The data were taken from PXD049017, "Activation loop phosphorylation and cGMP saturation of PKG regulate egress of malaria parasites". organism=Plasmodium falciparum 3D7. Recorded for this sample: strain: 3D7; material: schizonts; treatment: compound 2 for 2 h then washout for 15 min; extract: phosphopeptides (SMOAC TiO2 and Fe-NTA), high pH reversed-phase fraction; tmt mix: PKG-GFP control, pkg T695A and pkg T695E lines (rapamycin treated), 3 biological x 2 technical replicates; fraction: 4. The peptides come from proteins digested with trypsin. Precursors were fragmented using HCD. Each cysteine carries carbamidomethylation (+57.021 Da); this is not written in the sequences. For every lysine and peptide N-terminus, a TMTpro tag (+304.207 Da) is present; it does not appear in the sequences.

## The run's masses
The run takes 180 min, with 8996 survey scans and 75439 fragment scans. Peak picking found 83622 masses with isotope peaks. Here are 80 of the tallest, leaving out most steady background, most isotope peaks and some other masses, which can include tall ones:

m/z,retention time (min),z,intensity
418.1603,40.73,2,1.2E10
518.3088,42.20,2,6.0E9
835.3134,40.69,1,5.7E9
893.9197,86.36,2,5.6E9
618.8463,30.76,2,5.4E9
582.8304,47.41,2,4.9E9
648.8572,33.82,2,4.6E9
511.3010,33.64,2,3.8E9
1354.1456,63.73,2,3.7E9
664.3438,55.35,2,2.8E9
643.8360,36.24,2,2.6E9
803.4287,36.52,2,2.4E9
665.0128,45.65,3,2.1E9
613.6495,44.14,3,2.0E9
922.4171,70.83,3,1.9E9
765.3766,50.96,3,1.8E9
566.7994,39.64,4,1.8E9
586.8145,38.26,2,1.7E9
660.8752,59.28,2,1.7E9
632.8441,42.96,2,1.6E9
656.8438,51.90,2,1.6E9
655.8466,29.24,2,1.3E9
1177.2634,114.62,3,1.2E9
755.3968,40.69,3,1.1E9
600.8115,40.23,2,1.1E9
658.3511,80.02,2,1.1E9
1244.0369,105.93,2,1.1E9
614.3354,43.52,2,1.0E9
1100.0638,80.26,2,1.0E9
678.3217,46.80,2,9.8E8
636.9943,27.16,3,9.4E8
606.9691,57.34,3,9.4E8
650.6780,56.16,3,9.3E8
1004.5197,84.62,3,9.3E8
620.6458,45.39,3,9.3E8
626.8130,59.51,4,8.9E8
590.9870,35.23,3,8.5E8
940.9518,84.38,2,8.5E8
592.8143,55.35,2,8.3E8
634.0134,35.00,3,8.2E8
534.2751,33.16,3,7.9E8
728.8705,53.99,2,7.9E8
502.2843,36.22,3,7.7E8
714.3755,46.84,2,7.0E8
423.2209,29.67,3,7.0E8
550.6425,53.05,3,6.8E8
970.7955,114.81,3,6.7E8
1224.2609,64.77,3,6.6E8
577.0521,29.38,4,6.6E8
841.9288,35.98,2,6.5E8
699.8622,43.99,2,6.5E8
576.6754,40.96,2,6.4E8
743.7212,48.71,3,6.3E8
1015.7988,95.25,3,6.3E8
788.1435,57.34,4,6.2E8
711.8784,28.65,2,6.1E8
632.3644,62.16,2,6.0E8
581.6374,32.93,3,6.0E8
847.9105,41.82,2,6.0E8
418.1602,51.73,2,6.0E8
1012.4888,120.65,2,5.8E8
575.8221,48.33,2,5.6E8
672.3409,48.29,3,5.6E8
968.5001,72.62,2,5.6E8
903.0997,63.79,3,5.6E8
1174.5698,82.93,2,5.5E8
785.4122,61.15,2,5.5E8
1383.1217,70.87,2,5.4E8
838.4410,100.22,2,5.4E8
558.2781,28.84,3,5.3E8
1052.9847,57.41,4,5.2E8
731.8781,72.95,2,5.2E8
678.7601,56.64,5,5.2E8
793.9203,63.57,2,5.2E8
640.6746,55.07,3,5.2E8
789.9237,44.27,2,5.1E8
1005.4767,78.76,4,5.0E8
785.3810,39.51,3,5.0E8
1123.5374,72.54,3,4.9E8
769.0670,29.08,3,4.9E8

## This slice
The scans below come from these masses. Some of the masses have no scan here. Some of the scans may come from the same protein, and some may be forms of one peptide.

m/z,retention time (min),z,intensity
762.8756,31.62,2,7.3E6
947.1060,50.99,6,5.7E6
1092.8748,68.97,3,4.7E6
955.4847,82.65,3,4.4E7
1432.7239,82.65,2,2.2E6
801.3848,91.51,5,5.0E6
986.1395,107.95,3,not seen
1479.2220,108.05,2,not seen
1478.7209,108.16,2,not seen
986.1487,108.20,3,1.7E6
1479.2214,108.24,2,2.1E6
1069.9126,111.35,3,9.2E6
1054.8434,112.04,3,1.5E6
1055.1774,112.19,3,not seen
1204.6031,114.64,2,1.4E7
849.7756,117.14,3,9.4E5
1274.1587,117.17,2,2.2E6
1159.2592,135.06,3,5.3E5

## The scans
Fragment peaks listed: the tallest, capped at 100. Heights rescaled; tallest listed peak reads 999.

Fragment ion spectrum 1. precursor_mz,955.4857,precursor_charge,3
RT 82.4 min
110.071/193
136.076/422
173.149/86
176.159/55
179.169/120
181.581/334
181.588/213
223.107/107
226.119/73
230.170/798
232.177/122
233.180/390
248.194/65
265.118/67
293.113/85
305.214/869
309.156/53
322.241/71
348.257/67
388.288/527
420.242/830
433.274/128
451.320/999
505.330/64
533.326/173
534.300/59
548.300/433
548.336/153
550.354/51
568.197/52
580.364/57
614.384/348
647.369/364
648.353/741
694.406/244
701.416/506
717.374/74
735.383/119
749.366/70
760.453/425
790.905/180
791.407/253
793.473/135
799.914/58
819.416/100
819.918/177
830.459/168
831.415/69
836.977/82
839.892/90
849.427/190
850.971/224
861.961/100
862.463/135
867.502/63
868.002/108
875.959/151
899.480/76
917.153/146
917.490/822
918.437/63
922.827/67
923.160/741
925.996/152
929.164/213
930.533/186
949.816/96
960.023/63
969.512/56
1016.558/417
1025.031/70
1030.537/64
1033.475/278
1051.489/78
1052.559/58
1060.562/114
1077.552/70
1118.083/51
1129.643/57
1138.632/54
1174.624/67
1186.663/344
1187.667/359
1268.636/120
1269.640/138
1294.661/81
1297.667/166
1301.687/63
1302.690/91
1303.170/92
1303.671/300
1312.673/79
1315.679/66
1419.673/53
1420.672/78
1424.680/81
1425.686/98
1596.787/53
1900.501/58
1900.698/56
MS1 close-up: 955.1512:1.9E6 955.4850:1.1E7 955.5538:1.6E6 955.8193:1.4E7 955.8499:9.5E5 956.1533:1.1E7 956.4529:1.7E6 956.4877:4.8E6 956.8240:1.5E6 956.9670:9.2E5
Rank 1: DLDSNS[Phospho]DKDGIVSESYK [high]
Source protein: Antigen 332, DBL-like protein (PF3D7_1149000, Q8IHN4)
Ion assignments: y1 at 451.320 | y2 at 614.384 | y3 at 701.416 | y4 at 830.459 | y5 at 917.490 | y6 at 1016.558 | y7 at 1129.643 | y8 at 1186.663 | y9 at 1301.687 | y10^2 at 867.502 | b1 at 420.242 | b2 at 533.326 | b3 at 648.353 | b4 at 735.383 | b5 at 849.427 | b9^2 at 839.892 | y5-H2O at 899.480 | b4-H2O at 717.374 | b5-H2O at 831.415 | b7-H3PO4 at 1033.475 | b9-H3PO4^2 at 790.905 | b10-H3PO4^2 at 819.416 | b11-H3PO4^2 at 875.959 | a2 at 505.330 | precursor-H3PO4^3 at 922.827 | precursor-NH3^3 at 949.816 | imm Y at 136.076 | intact tag at 305.214 | b9-H3PO4^2 M+1 at 791.407 | b10-H3PO4^2 M+1 at 819.918 | y10^2 M+1 at 868.002 | y8 M+1 at 1187.667 | y9 M+1 at 1302.690

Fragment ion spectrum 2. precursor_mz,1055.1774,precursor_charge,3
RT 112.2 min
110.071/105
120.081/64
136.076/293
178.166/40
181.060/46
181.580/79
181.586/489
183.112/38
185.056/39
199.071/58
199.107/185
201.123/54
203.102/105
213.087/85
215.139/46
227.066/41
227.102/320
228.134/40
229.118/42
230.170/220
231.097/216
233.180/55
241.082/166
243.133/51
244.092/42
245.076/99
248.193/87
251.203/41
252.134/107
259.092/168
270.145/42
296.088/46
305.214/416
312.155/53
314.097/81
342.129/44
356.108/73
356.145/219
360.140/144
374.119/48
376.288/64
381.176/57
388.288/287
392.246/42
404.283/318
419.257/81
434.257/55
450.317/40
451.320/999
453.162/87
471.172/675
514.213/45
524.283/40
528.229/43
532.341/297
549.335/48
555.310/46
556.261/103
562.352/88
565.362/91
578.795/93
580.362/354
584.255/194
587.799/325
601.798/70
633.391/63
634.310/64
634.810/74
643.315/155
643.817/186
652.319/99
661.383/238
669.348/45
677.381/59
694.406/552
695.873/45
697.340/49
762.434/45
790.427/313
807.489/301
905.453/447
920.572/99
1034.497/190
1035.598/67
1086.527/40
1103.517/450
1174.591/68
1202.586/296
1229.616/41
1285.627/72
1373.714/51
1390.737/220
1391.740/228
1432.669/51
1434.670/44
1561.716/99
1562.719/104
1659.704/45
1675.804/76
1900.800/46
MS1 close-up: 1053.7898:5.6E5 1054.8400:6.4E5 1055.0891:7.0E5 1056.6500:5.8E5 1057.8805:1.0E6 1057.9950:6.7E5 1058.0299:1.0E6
Rank 1: VQEEDES[Phospho]VTEELPEEDIINEK picked at isotope +1 [high]
Source protein: Antigen 332, DBL-like protein (PF3D7_1149000, Q8IHN4)
Ion assignments: y1 at 451.320 | y2 at 580.362 | y3 at 694.406 | y4 at 807.489 | y5 at 920.572 | y6 at 1035.598 | y9 at 1390.737 | y9^2 at 695.873 | b1 at 404.283 | b2 at 532.341 | b3 at 661.383 | b4 at 790.427 | b5 at 905.453 | b6 at 1034.497 | b11 at 1659.704 | y2-H2O at 562.352 | y3-NH3 at 677.381 | y9-NH3 at 1373.714 | b7-H3PO4 at 1103.517 | b8-H3PO4 at 1202.586 | b10-H3PO4 at 1432.669 | b11-H3PO4 at 1561.716 | a1 at 376.288 | a3 at 633.391 | a4 at 762.434 | int VT-H2O at 183.112 | int PE-CO at 199.107 | int VT at 201.123 | int TE-CO at 203.102 | int TE-H2O at 213.087 | int EL-CO at 215.139 | int ED-H2O at 227.066 | int PE at 227.102 | int IN at 228.134 | int DI at 229.118 | int TE at 231.097 | int EE-H2O at 241.082 | int EL at 243.133 | int NE at 244.092 | int ED at 245.076 | int EE at 259.092 | int TEE-H2O at 342.129 | int EED-H2O at 356.108 | int PEE at 356.145 | int TEE at 360.140 | int EED at 374.119 | int PEED at 471.172 | int PEEDI at 584.255 | int PEEDII at 697.340 | intact tag at 305.214 | y9 M+1 at 1391.740 | b11-H3PO4 M+1 at 1562.719

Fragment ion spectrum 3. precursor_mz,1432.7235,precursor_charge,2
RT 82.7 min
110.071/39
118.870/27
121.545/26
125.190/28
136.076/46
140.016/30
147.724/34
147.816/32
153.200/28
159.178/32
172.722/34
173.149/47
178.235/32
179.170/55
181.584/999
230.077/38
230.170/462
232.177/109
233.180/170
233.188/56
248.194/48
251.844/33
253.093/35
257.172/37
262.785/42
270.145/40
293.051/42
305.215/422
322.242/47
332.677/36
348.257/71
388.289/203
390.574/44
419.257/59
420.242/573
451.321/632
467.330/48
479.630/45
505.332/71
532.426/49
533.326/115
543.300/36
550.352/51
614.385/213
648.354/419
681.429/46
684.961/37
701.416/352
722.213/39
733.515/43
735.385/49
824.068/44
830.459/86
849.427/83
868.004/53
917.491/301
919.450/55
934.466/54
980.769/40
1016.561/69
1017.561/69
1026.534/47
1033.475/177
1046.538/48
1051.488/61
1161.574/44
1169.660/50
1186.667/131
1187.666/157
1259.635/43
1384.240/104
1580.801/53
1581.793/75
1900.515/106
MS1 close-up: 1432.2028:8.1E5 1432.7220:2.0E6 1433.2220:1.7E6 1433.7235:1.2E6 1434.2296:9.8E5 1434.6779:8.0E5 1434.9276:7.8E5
Same neutral mass as scan 1, in a different charge state and at about the same time. Shared peaks include scan 1's b5, y1, y2, y3, y4, y5, y6 and y8.
Rank 1: DLDSNS[Phospho]DKDGIVSESYK [high]
Source protein: Antigen 332, DBL-like protein (PF3D7_1149000, Q8IHN4)
Ion assignments: y1 at 451.321 | y2 at 614.385 | y3 at 701.416 | y4 at 830.459 | y5 at 917.491 | y6 at 1016.561 | y8 at 1186.667 | b1 at 420.242 | b2 at 533.326 | b3 at 648.354 | b4 at 735.385 | b5 at 849.427 | b7-H3PO4 at 1033.475 | b9-H3PO4 at 1580.801 | a2 at 505.332 | imm Y at 136.076 | intact tag at 305.215 | y6 M+1 at 1017.561 | y8 M+1 at 1187.666 | b9-H3PO4 M+1 at 1581.793

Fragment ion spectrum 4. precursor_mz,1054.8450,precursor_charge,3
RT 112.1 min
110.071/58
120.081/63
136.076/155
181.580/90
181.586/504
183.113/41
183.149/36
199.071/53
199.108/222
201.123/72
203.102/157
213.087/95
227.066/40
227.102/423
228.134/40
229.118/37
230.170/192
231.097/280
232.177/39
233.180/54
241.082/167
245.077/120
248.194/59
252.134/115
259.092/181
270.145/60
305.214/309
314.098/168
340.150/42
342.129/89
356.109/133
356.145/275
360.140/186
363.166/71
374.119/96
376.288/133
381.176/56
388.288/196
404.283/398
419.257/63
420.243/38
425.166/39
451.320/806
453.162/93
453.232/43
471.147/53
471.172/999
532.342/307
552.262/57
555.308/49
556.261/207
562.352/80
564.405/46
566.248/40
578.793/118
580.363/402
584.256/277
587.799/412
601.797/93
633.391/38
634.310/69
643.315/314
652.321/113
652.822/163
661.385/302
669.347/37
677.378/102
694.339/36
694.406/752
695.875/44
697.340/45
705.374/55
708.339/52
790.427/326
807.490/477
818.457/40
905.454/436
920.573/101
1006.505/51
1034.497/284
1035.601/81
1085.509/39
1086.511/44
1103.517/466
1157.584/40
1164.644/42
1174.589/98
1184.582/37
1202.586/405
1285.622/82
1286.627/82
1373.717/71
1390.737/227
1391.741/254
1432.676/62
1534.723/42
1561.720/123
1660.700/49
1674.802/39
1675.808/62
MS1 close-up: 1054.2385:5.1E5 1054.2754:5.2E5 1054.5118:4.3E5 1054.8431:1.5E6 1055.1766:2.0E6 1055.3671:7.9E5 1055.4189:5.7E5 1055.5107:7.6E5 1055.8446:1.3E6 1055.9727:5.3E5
Rank 1: VQEEDES[Phospho]VTEELPEEDIINEK [high]
Source protein: Antigen 332, DBL-like protein (PF3D7_1149000, Q8IHN4)
Ion assignments: y1 at 451.320 | y2 at 580.363 | y3 at 694.406 | y4 at 807.490 | y5 at 920.573 | y6 at 1035.601 | y7 at 1164.644 | y9 at 1390.737 | y9^2 at 695.875 | b1 at 404.283 | b2 at 532.342 | b3 at 661.385 | b4 at 790.427 | b5 at 905.454 | b6 at 1034.497 | y2-H2O at 562.352 | y3-NH3 at 677.378 | y9-NH3 at 1373.717 | b7-H3PO4 at 1103.517 | b8-H3PO4 at 1202.586 | b10-H3PO4 at 1432.676 | b11-H3PO4 at 1561.720 | b12-H3PO4 at 1674.802 | a1 at 376.288 | a3 at 633.391 | a6 at 1006.505 | int VT-H2O at 183.113 | int PE-CO at 199.108 | int VT at 201.123 | int TE-CO at 203.102 | int TE-H2O at 213.087 | int ED-H2O at 227.066 | int PE at 227.102 | int IN at 228.134 | int DI at 229.118 | int TE at 231.097 | int EE-H2O at 241.082 | int ED at 245.077 | int EE at 259.092 | int TEE-H2O at 342.129 | int EED-H2O at 356.109 | int PEE at 356.145 | int TEE at 360.140 | int EED at 374.119 | int PEED at 471.172 | int PEEDI at 584.256 | int PEEDII at 697.340 | intact tag at 305.214 | y9 M+1 at 1391.741 | b12-H3PO4 M+1 at 1675.808

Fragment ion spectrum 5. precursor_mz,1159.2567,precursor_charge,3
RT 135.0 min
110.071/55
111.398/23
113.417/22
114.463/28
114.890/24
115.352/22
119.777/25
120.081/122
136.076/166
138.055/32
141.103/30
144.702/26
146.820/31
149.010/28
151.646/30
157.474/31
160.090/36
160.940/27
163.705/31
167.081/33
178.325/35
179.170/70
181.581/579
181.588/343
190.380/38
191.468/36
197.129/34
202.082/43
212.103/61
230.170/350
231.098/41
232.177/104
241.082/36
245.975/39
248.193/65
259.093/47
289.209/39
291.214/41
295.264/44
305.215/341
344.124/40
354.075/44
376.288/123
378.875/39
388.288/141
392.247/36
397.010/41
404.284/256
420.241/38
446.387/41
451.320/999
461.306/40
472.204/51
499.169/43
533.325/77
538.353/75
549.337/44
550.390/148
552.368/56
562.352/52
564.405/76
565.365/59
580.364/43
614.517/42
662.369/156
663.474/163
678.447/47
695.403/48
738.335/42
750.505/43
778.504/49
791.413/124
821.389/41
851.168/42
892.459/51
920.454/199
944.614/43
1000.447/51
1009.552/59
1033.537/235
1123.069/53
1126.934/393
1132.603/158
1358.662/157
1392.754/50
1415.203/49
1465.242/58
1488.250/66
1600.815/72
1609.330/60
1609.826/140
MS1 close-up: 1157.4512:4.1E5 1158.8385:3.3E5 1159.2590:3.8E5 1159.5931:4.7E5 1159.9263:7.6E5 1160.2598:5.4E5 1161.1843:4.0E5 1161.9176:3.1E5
Rank 1: VEEEELVTEEVIEREGS[Phospho]INEDIVK [medium]; VEEEELVT[Phospho]EEVIEREGSINEDIVK [very low]
The peaks do not settle the modification site.
Source protein: Antigen 332, DBL-like protein (PF3D7_1149000, Q8IHN4)
Ion assignments (first sequence): y1 at 451.320 | y2 at 550.390 | y3 at 663.474 | y4 at 778.504 | b1 at 404.284 | b2 at 533.325 | b3 at 662.369 | b4 at 791.413 | b5 at 920.454 | b6 at 1033.537 | b7 at 1132.603 | a1 at 376.288 | a5 at 892.459 | int INED at 472.204 | intact tag at 305.215

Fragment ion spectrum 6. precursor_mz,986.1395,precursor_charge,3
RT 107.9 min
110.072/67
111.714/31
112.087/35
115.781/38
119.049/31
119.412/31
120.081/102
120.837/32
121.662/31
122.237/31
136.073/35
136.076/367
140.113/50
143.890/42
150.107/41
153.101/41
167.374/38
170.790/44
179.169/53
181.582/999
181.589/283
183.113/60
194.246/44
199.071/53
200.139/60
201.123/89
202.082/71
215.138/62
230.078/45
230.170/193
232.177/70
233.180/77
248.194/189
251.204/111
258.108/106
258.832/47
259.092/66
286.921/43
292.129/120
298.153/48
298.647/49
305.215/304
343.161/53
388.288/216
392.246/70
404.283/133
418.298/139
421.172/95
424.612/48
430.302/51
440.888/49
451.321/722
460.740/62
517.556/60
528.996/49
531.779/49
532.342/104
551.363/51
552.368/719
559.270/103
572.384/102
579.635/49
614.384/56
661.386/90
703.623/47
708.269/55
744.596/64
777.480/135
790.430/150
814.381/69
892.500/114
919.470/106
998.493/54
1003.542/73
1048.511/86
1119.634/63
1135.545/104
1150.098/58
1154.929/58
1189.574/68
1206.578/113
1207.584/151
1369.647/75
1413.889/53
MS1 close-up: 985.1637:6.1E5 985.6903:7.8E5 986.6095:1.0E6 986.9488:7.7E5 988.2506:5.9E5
Rank 1: VQEEEESAYQEIVQDGS[Phospho]VTK [fairly high]
Source protein: Antigen 332, DBL-like protein (PF3D7_1149000, Q8IHN4)
Ion assignments: y1 at 451.321 | y2 at 552.368 | b1 at 404.283 | b2 at 532.342 | b3 at 661.386 | b4 at 790.430 | b5 at 919.470 | b6 at 1048.511 | b7 at 1135.545 | b8 at 1206.578 | b9 at 1369.647 | y5-H3PO4 at 777.480 | y6-H3PO4 at 892.500 | y8-H3PO4 at 1119.634 | int VQD at 343.161 | int YQE at 421.172 | imm Y at 136.076 | intact tag at 305.215 | b8 M+1 at 1207.584

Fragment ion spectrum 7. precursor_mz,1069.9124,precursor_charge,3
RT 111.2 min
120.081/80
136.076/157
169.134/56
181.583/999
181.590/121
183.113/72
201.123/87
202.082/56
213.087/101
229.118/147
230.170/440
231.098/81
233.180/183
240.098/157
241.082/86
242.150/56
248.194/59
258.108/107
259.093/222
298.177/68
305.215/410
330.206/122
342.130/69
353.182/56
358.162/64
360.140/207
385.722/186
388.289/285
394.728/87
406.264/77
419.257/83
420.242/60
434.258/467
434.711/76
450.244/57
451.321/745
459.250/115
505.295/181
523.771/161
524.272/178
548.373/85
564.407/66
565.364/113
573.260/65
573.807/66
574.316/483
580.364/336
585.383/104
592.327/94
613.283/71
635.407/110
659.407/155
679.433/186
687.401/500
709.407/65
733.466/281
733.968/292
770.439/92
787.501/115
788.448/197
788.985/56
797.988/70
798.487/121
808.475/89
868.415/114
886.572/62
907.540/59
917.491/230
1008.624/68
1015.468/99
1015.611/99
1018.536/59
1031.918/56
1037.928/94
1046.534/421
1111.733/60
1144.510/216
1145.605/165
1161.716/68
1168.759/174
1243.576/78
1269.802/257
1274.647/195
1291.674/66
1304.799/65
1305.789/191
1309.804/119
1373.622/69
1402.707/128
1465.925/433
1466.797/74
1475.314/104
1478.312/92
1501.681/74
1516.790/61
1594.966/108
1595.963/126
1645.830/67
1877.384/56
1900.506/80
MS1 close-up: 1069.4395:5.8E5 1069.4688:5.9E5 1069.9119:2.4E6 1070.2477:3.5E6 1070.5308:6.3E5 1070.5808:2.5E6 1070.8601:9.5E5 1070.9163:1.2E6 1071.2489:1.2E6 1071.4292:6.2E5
Rank 1: EAS[Phospho]ITEEVEQIEPVTGKVEK [medium]; EASIT[Phospho]EEVEQIEPVTGKVEK [very low]
The peaks do not settle the modification site.
Source protein: Antigen 332, DBL-like protein (PF3D7_1149000, Q8IHN4)
Ion assignments (first sequence): y1 at 451.321 | y2 at 580.364 | y3 at 679.433 | y4 at 1111.733 | y5 at 1168.759 | y6 at 1269.802 | y6^2 at 635.407 | y8 at 1465.925 | y8^2 at 733.466 | y9 at 1594.966 | y9^2 at 797.988 | b1 at 434.258 | b2 at 505.295 | b6 at 1015.468 | b7 at 1144.510 | b8 at 1243.576 | y9-H2O^2 at 788.985 | b3-H3PO4 at 574.316 | b4-H3PO4 at 687.401 | b5-H3PO4 at 788.448 | b5-H2O at 868.415 | b6-H3PO4 at 917.491 | b7-H3PO4 at 1046.534 | b8-H3PO4 at 1145.605 | b9-H3PO4 at 1274.647 | b10-H3PO4 at 1402.707 | a1 at 406.264 | int VT-H2O at 183.113 | int VT at 201.123 | int TE-H2O at 213.087 | int EV at 229.118 | int TE at 231.098 | int EQ-H2O at 240.098 | int EE-H2O at 241.082 | int QI at 242.150 | int EQ at 258.108 | int EE at 259.093 | int PVT at 298.177 | int TEE-H2O at 342.130 | int EEV at 358.162 | int TEE at 360.140 | int PVTGK at 787.501 | int PVTGKV at 886.572 | intact tag at 305.215 | y8^2 M+1 at 733.968 | y9^2 M+1 at 798.487 | y9 M+1 at 1595.963

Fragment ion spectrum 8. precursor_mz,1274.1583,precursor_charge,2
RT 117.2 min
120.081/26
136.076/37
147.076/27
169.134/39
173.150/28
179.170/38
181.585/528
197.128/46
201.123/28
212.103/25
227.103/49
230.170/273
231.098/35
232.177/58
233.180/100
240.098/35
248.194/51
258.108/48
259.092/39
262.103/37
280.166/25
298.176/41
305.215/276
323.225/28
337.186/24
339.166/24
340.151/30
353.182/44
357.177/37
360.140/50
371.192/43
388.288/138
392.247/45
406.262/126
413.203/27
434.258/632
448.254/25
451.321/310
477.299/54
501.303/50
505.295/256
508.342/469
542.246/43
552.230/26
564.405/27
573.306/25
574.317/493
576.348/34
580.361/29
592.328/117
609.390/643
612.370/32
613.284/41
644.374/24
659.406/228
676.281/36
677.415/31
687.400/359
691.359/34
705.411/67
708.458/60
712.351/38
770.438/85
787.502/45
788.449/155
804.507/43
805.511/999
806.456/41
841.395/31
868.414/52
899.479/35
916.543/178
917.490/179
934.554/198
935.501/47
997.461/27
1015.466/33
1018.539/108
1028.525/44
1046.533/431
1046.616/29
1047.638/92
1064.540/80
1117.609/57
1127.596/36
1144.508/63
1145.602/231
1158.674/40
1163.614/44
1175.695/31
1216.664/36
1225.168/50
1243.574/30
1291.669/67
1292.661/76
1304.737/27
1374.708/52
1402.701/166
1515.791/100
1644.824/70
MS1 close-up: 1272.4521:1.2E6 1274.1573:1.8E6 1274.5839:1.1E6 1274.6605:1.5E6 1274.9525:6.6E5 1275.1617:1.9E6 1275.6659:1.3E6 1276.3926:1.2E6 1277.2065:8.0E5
Rank 1: EASIT[Phospho]EEVEQIEPVTGK [fairly high]; EAS[Phospho]ITEEVEQIEPVTGK [very low]
The peaks do not settle the modification site.
Source protein: Antigen 332, DBL-like protein (PF3D7_1149000, Q8IHN4)
Ion assignments (first sequence): y1 at 451.321 | y2 at 508.342 | y3 at 609.390 | y4 at 708.458 | y5 at 805.511 | y6 at 934.554 | y7 at 1047.638 | y8 at 1175.695 | y9 at 1304.737 | b1 at 434.258 | b2 at 505.295 | b3 at 592.328 | b4 at 705.411 | b6 at 1015.466 | b7 at 1144.508 | b8 at 1243.574 | y5-H2O at 787.502 | y6-H2O at 916.543 | y8-NH3 at 1158.674 | b3-H2O at 574.317 | b4-H2O at 687.400 | b5-H3PO4 at 788.449 | b5-H2O at 868.414 | b6-H3PO4 at 917.490 | b6-H2O at 997.461 | b7-H3PO4 at 1046.533 | b8-H3PO4 at 1145.602 | b10-H3PO4 at 1402.701 | b11-H3PO4 at 1515.791 | b12-H3PO4 at 1644.824 | a1 at 406.262 | a2 at 477.299 | a4 at 677.415 | precursor-H3PO4^2 at 1225.168 | int PV-CO at 169.134 | int PV at 197.128 | int SI at 201.123 | int EP at 227.103 | int EE-CO at 231.098 | int EQ-H2O at 240.098 | int EQ at 258.108 | int EE at 259.092 | int PVT-H2O at 280.166 | int PVT at 298.176 | int VEQ-H2O at 339.166 | int EQI-H2O at 353.182 | int VEQ at 357.177 | int EQI at 371.192 | intact tag at 305.215

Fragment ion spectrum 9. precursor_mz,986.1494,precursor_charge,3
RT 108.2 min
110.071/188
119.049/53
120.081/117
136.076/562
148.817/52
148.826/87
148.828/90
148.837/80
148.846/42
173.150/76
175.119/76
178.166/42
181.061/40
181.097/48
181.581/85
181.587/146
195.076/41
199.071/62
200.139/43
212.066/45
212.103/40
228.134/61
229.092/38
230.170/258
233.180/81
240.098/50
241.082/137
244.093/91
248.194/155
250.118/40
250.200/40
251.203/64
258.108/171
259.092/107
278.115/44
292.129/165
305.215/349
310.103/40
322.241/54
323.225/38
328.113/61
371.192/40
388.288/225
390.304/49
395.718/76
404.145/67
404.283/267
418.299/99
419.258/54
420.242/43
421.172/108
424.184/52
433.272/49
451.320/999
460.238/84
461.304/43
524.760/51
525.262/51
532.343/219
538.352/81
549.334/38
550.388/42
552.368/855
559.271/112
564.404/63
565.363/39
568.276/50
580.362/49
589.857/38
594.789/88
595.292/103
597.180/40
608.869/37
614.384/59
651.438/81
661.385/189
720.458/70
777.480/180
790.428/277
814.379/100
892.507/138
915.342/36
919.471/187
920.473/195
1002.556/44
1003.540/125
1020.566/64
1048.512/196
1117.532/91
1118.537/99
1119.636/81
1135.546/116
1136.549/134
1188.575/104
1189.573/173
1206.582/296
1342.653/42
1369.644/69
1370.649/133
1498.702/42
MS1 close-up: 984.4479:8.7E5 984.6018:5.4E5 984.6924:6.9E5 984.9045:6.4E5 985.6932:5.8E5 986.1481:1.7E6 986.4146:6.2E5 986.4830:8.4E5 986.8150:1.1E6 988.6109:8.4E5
The same precursor as scan 6 and at about the same time. The peaks in common include that scan's b4, b5, b6, b7, b8, b9, y1 and y2.
Rank 1: VQEEEESAYQEIVQDGS[Phospho]VTK [high]
Source protein: Antigen 332, DBL-like protein (PF3D7_1149000, Q8IHN4)
Ion assignments: y1 at 451.320 | y2 at 552.368 | y3 at 651.438 | y7 at 1118.537 | b1 at 404.283 | b2 at 532.343 | b3 at 661.385 | b4 at 790.428 | b5 at 919.471 | b6 at 1048.512 | b7 at 1135.546 | b8 at 1206.582 | b9 at 1369.644 | y4-H3PO4 at 720.458 | y5-H3PO4 at 777.480 | y6-H3PO4 at 892.507 | y7-H3PO4 at 1020.566 | y8-H3PO4 at 1119.636 | b7-H2O at 1117.532 | b8-H2O at 1188.575 | int VQ-CO at 200.139 | int VQ at 228.134 | int QE-H2O at 240.098 | int EE-H2O at 241.082 | int QD at 244.093 | int QE at 258.108 | int EE at 259.092 | int YQ at 292.129 | int QEI at 371.192 | int YQE at 421.172 | imm Y at 136.076 | intact tag at 305.215 | b5 M+1 at 920.473 | b7 M+1 at 1136.549

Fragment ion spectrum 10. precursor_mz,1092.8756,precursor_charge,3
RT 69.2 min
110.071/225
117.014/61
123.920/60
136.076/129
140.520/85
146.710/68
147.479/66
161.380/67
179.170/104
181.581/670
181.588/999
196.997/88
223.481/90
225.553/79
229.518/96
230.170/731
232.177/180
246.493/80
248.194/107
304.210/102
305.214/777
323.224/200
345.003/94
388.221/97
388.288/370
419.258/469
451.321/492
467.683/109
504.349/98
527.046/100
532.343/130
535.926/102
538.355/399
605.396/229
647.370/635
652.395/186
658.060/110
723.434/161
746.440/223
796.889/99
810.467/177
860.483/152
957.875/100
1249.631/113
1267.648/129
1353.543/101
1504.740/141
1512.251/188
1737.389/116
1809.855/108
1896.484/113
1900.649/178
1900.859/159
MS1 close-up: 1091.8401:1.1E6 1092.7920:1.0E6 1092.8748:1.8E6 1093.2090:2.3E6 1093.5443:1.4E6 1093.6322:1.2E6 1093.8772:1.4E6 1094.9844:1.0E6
Rank 1: NIDVNGSKDEYS[Phospho]PETESANSK [low]; NIDVNGS[Phospho]KDEYSPETESANSK [very low]; NIDVNGSKDEYSPET[Phospho]ESANSK [very low]; NIDVNGSKDEY[Phospho]SPETESANSK [very low]
The peaks do not settle the modification site.
Source protein: Antigen 332, DBL-like protein (PF3D7_1149000, Q8IHN4)
Ion assignments (first sequence): y1 at 451.321 | y2 at 538.355 | y3 at 652.395 | y4 at 723.434 | y5 at 810.467 | b1 at 419.258 | b2 at 532.343 | b3 at 647.370 | b4 at 746.440 | b5 at 860.483 | y9-NH3 at 1249.631 | a2 at 504.349 | imm Y at 136.076 | intact tag at 305.214

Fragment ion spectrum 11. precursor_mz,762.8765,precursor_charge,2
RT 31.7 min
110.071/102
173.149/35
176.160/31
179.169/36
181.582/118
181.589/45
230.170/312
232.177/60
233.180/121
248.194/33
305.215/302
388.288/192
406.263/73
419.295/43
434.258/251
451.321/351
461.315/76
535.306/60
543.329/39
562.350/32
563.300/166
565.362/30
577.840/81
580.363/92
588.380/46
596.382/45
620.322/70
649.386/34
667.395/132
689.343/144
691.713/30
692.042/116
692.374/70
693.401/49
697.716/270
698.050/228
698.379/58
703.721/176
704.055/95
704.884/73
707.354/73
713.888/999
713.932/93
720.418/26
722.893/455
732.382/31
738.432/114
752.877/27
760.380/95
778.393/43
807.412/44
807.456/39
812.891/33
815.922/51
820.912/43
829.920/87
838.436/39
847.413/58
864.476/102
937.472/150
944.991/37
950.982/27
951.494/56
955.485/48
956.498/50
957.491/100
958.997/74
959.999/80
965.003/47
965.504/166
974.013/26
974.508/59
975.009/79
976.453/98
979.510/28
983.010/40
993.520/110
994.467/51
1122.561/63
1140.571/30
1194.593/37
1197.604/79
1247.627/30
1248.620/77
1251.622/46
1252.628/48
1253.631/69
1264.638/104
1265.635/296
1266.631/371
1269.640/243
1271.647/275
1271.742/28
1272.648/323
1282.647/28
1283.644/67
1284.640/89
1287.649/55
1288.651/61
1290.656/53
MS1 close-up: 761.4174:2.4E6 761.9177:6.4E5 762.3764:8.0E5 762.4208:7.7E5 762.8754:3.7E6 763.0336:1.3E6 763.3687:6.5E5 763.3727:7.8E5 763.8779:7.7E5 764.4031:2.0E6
Rank 1: EEGS[Phospho]ASEK [medium]; EEGSAS[Phospho]EK [very low]
The peaks do not settle the modification site.
Source protein: Antigen 332, DBL-like protein (PF3D7_1149000, Q8IHN4)
Ion assignments (first sequence): y1 at 451.321 | y2 at 580.363 | y3 at 667.395 | y4 at 738.432 | b1 at 434.258 | b2 at 563.300 | b3 at 620.322 | y2-H2O at 562.350 | y3-H2O at 649.386 | y4-H2O at 720.418 | y5-H3PO4 at 807.456 | y6-H3PO4 at 864.476 | y7-H3PO4 at 993.520 | b4-H3PO4 at 689.343 | b5-H3PO4 at 760.380 | b6-H3PO4 at 847.413 | b7-H3PO4 at 976.453 | a1 at 406.263 | a2 at 535.306 | precursor-H3PO4^2 at 713.888 | intact tag at 305.215

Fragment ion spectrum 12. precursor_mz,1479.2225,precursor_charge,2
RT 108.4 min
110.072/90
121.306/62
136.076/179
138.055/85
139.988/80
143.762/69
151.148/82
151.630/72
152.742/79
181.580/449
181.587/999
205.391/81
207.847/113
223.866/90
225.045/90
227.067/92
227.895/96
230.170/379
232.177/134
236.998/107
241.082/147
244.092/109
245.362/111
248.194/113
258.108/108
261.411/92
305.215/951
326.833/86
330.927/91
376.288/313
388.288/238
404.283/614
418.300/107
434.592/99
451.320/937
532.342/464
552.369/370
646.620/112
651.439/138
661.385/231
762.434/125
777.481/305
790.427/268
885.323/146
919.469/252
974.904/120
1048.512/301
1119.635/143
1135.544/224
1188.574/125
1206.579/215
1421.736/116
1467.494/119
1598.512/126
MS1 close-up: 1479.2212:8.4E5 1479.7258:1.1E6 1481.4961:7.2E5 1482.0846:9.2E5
Rank 1: VQEEEESAYQEIVQDGS[Phospho]VTK picked at isotope +1 [high]
Source protein: Antigen 332, DBL-like protein (PF3D7_1149000, Q8IHN4)
Ion assignments: y1 at 451.320 | y2 at 552.369 | y3 at 651.439 | b1 at 404.283 | b2 at 532.342 | b3 at 661.385 | b4 at 790.427 | b5 at 919.469 | b6 at 1048.512 | b7 at 1135.544 | b8 at 1206.579 | y5-H3PO4 at 777.481 | y8-H3PO4 at 1119.635 | b8-H2O at 1188.574 | a1 at 376.288 | a4 at 762.434 | int QD at 244.092 | int QE at 258.108 | imm Y at 136.076 | intact tag at 305.215

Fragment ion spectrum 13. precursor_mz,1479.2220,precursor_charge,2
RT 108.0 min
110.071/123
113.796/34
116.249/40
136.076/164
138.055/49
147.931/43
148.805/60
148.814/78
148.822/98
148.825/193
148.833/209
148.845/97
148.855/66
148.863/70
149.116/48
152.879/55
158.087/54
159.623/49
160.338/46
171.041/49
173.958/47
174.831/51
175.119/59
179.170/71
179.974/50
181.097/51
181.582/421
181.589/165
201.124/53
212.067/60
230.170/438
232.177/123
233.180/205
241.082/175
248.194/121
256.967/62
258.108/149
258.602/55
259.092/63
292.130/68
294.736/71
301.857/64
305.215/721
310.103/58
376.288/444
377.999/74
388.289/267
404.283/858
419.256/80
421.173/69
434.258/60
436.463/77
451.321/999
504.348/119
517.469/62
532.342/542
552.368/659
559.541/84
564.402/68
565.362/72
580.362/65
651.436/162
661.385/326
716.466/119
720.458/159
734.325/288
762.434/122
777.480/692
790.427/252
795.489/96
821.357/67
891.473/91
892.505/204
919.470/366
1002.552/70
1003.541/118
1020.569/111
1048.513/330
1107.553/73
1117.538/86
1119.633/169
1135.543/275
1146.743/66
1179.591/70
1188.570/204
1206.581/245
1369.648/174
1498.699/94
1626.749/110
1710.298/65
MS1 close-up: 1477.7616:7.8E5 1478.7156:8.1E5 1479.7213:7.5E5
Rank 1: VQEEEESAYQEIVQDGS[Phospho]VTK picked at isotope +1 [high]
Source protein: Antigen 332, DBL-like protein (PF3D7_1149000, Q8IHN4)
Ion assignments: y1 at 451.321 | y2 at 552.368 | y3 at 651.436 | b1 at 404.283 | b2 at 532.342 | b3 at 661.385 | b4 at 790.427 | b5 at 919.470 | b6 at 1048.513 | b7 at 1135.543 | b8 at 1206.581 | b9 at 1369.648 | b11 at 1626.749 | y4-H3PO4 at 720.458 | y5-H3PO4 at 777.480 | y6-H3PO4 at 892.505 | y7-H3PO4 at 1020.569 | y8-H3PO4 at 1119.633 | b7-H2O at 1117.538 | b8-H2O at 1188.570 | a1 at 376.288 | a2 at 504.348 | a4 at 762.434 | a5 at 891.473 | a7 at 1107.553 | int VT at 201.124 | int EE-H2O at 241.082 | int QE at 258.108 | int EE at 259.092 | int YQ at 292.130 | int YQE at 421.173 | imm Y at 136.076 | intact tag at 305.215

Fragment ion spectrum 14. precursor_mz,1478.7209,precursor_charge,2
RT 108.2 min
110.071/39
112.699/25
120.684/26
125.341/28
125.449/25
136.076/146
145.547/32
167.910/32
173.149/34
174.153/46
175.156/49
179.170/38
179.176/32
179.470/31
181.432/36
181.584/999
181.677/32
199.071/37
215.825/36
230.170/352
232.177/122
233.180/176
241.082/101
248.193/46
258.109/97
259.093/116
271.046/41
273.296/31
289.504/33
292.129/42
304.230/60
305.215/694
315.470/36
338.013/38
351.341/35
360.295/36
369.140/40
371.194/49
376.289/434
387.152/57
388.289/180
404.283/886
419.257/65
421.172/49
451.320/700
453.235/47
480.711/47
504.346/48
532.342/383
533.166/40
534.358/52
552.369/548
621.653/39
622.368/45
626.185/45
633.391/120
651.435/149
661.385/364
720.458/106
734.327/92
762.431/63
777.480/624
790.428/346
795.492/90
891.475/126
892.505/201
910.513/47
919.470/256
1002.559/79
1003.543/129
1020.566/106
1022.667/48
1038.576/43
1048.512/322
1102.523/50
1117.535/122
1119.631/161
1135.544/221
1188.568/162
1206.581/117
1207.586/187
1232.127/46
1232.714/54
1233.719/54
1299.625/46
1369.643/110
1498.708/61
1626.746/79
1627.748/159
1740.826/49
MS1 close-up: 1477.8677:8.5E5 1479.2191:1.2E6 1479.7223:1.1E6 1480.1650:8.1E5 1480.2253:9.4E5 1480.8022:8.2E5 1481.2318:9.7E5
The same neutral mass as scan 9, in a different charge state and at about the same time. Shared peaks include scan 9's b5, b6, b7, b8, b9, y1, y2 and y3.
Rank 1: VQEEEESAYQEIVQDGS[Phospho]VTK [high]
Source protein: Antigen 332, DBL-like protein (PF3D7_1149000, Q8IHN4)
Ion assignments: y1 at 451.320 | y2 at 552.369 | y3 at 651.435 | b1 at 404.283 | b2 at 532.342 | b3 at 661.385 | b4 at 790.428 | b5 at 919.470 | b6 at 1048.512 | b7 at 1135.544 | b8 at 1206.581 | b9 at 1369.643 | b11 at 1626.746 | y2-H2O at 534.358 | y4-H3PO4 at 720.458 | y5-H3PO4 at 777.480 | y6-H3PO4 at 892.505 | y7-H3PO4 at 1020.566 | y8-H3PO4 at 1119.631 | y9-H3PO4 at 1232.714 | b7-H2O at 1117.535 | b8-H2O at 1188.568 | a1 at 376.289 | a2 at 504.346 | a3 at 633.391 | a4 at 762.431 | a5 at 891.475 | int EE-H2O at 241.082 | int QE at 258.109 | int EE at 259.093 | int YQ at 292.129 | int QEE-H2O at 369.140 | int QEI at 371.194 | int QEE at 387.152 | int YQE at 421.172 | imm Y at 136.076 | intact tag at 305.215 | y9-H3PO4 M+1 at 1233.719

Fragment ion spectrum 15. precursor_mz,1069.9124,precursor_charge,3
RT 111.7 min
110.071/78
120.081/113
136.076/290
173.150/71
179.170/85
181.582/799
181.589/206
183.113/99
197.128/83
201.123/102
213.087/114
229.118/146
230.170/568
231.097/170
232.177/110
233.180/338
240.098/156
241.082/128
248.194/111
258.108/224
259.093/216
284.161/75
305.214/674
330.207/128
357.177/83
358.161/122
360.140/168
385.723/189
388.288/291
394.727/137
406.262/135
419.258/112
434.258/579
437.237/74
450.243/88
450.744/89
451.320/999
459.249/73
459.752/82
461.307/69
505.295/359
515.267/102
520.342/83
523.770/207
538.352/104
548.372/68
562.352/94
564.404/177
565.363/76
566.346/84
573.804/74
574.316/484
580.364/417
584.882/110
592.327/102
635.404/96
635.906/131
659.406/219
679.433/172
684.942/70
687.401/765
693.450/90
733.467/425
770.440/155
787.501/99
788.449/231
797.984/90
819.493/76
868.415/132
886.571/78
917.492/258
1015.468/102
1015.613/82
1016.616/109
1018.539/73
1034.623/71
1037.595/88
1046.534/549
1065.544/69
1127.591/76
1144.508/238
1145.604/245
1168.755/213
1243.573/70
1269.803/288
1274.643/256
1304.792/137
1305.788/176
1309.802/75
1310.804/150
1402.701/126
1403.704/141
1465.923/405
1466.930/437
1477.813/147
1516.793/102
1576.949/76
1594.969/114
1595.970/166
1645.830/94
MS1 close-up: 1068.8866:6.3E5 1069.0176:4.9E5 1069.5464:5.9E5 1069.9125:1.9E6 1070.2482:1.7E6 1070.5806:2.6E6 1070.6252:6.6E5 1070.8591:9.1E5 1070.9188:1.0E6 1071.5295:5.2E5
Compared with scan 8, this peptide measures about 660.41 Da heavier. The peaks in common include that scan's b1, b2, b6, b7, b8 and y1. Shifted by that mass: that scan's y2 to 1168.755 (y5 here), y3 to 1269.803 (y6 here), y5 to 1465.923 (y8 here), y6 to 1594.969 (y9 here).
Rank 1: EAS[Phospho]ITEEVEQIEPVTGKVEK [medium]; EASIT[Phospho]EEVEQIEPVTGKVEK [very low]
The peaks do not settle the modification site.
Source protein: Antigen 332, DBL-like protein (PF3D7_1149000, Q8IHN4)
Ion assignments (first sequence): y1 at 451.320 | y2 at 580.364 | y3 at 679.433 | y5 at 1168.755 | y5^2 at 584.882 | y6 at 1269.803 | y6^2 at 635.404 | y7^2 at 684.942 | y8 at 1465.923 | y8^2 at 733.467 | y9 at 1594.969 | y9^2 at 797.984 | b1 at 434.258 | b2 at 505.295 | b6 at 1015.468 | b7 at 1144.508 | b8 at 1243.573 | y2-H2O at 562.352 | y9-H2O at 1576.949 | b3-H3PO4 at 574.316 | b4-H3PO4 at 687.401 | b5-H3PO4 at 788.449 | b5-H2O at 868.415 | b6-H3PO4 at 917.492 | b7-H3PO4 at 1046.534 | b8-H3PO4 at 1145.604 | b9-H3PO4 at 1274.643 | b10-H3PO4 at 1402.701 | a1 at 406.262 | int VT-H2O at 183.113 | int PV at 197.128 | int VT at 201.123 | int TE-H2O at 213.087 | int EV at 229.118 | int TE at 231.097 | int EQ-H2O at 240.098 | int EE-H2O at 241.082 | int EQ at 258.108 | int EE at 259.093 | int VEQ at 357.177 | int EEV at 358.161 | int TEE at 360.140 | int PVTGK at 787.501 | int PVTGKV at 886.571 | intact tag at 305.214 | y6^2 M+1 at 635.906 | b10-H3PO4 M+1 at 1403.704 | y8 M+1 at 1466.930 | y9 M+1 at 1595.970

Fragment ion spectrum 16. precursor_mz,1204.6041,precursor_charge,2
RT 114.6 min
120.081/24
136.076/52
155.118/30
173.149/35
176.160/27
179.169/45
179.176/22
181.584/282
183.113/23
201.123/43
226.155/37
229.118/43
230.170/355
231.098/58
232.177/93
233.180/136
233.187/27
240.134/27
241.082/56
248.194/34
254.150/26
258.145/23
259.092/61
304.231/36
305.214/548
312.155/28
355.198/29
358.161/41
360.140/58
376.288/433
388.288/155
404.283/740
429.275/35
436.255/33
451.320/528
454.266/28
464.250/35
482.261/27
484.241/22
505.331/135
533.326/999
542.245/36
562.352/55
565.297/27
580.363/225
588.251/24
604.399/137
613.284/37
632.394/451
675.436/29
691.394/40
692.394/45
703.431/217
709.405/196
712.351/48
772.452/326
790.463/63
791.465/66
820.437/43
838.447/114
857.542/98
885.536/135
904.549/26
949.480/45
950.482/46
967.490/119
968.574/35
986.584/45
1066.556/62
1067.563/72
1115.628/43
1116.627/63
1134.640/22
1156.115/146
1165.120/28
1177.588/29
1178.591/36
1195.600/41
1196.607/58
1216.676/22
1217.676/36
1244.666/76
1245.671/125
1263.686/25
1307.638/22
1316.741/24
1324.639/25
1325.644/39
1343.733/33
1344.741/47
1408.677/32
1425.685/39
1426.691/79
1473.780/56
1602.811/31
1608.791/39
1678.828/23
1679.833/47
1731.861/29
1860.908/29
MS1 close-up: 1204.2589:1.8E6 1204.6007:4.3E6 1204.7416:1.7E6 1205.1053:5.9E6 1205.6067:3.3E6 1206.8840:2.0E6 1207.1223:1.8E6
Rank 1: VEVAS[Phospho]ITEEVEEEEK [medium]; VEVASIT[Phospho]EEVEEEEK [very low]
The peaks do not settle the modification site.
Source protein: Antigen 332, DBL-like protein (PF3D7_1149000, Q8IHN4)
Ion assignments (first sequence): y1 at 451.320 | y2 at 580.363 | y3 at 709.405 | y4 at 838.447 | y5 at 967.490 | y6 at 1066.556 | y7 at 1195.600 | y8 at 1324.639 | y9 at 1425.685 | b1 at 404.283 | b2 at 533.326 | b3 at 632.394 | b4 at 703.431 | y2-H2O at 562.352 | y3-H2O at 691.394 | y4-H2O at 820.437 | y5-H2O at 949.480 | y7-H2O at 1177.588 | y9-NH3 at 1408.677 | y12-H3PO4 at 1678.828 | b5-H3PO4 at 772.452 | b6-H3PO4 at 885.536 | b7-H3PO4 at 986.584 | b8-H3PO4 at 1115.628 | b9-H3PO4 at 1244.666 | b10-H3PO4 at 1343.733 | a1 at 376.288 | a2 at 505.331 | a3 at 604.399 | a4 at 675.436 | int EV-CO at 201.123 | int EV at 229.118 | int TE at 231.098 | int EE-H2O at 241.082 | int EE at 259.092 | int EEV at 358.161 | int TEE at 360.140 | intact tag at 305.214 | y5-H2O M+1 at 950.482 | y6 M+1 at 1067.563 | y7-H2O M+1 at 1178.591 | y7 M+1 at 1196.607 | y8 M+1 at 1325.644 | b10-H3PO4 M+1 at 1344.741

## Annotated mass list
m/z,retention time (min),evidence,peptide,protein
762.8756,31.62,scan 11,EEGS[Phospho]ASEK (site uncertain),"Antigen 332, DBL-like protein (Q8IHN4)"
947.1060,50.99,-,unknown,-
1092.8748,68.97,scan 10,NIDVNGSKDEYS[Phospho]PETESANSK (site uncertain),"Antigen 332, DBL-like protein (Q8IHN4)"
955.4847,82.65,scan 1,DLDSNS[Phospho]DKDGIVSESYK,"Antigen 332, DBL-like protein (Q8IHN4)"
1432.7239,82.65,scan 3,DLDSNS[Phospho]DKDGIVSESYK,"Antigen 332, DBL-like protein (Q8IHN4)"
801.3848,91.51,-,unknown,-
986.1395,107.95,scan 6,VQEEEESAYQEIVQDGS[Phospho]VTK,"Antigen 332, DBL-like protein (Q8IHN4)"
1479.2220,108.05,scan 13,VQEEEESAYQEIVQDGS[Phospho]VTK picked at isotope +1,"Antigen 332, DBL-like protein (Q8IHN4)"
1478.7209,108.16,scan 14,VQEEEESAYQEIVQDGS[Phospho]VTK,"Antigen 332, DBL-like protein (Q8IHN4)"
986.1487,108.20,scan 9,VQEEEESAYQEIVQDGS[Phospho]VTK,"Antigen 332, DBL-like protein (Q8IHN4)"
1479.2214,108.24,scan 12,VQEEEESAYQEIVQDGS[Phospho]VTK picked at isotope +1,"Antigen 332, DBL-like protein (Q8IHN4)"
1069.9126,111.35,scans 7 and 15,EAS[Phospho]ITEEVEQIEPVTGKVEK (site uncertain),"Antigen 332, DBL-like protein (Q8IHN4)"
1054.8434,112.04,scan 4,VQEEDES[Phospho]VTEELPEEDIINEK,"Antigen 332, DBL-like protein (Q8IHN4)"
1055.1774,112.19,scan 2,VQEEDES[Phospho]VTEELPEEDIINEK picked at isotope +1,"Antigen 332, DBL-like protein (Q8IHN4)"
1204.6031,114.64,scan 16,VEVAS[Phospho]ITEEVEEEEK (site uncertain),"Antigen 332, DBL-like protein (Q8IHN4)"
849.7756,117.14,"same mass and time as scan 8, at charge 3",EASIT[Phospho]EEVEQIEPVTGK (site uncertain),"Antigen 332, DBL-like protein (Q8IHN4)"
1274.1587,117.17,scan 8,EASIT[Phospho]EEVEQIEPVTGK (site uncertain),"Antigen 332, DBL-like protein (Q8IHN4)"
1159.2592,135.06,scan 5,VEEEELVTEEVIEREGS[Phospho]INEDIVK (site uncertain),"Antigen 332, DBL-like protein (Q8IHN4)"

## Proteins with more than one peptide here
- Scans 1, 2, 3, 4, 5, 6, 7, 8, 9, 10, 11, 12, 13, 14, 15 and 16: 9 peptides of Antigen 332, DBL-like protein (PF3D7_1149000, Q8IHN4). These scans cover residues 272-288, 401-421, 963-1003, 1135-1142, 1363-1406 and 1445-1459 of its 6093 residues.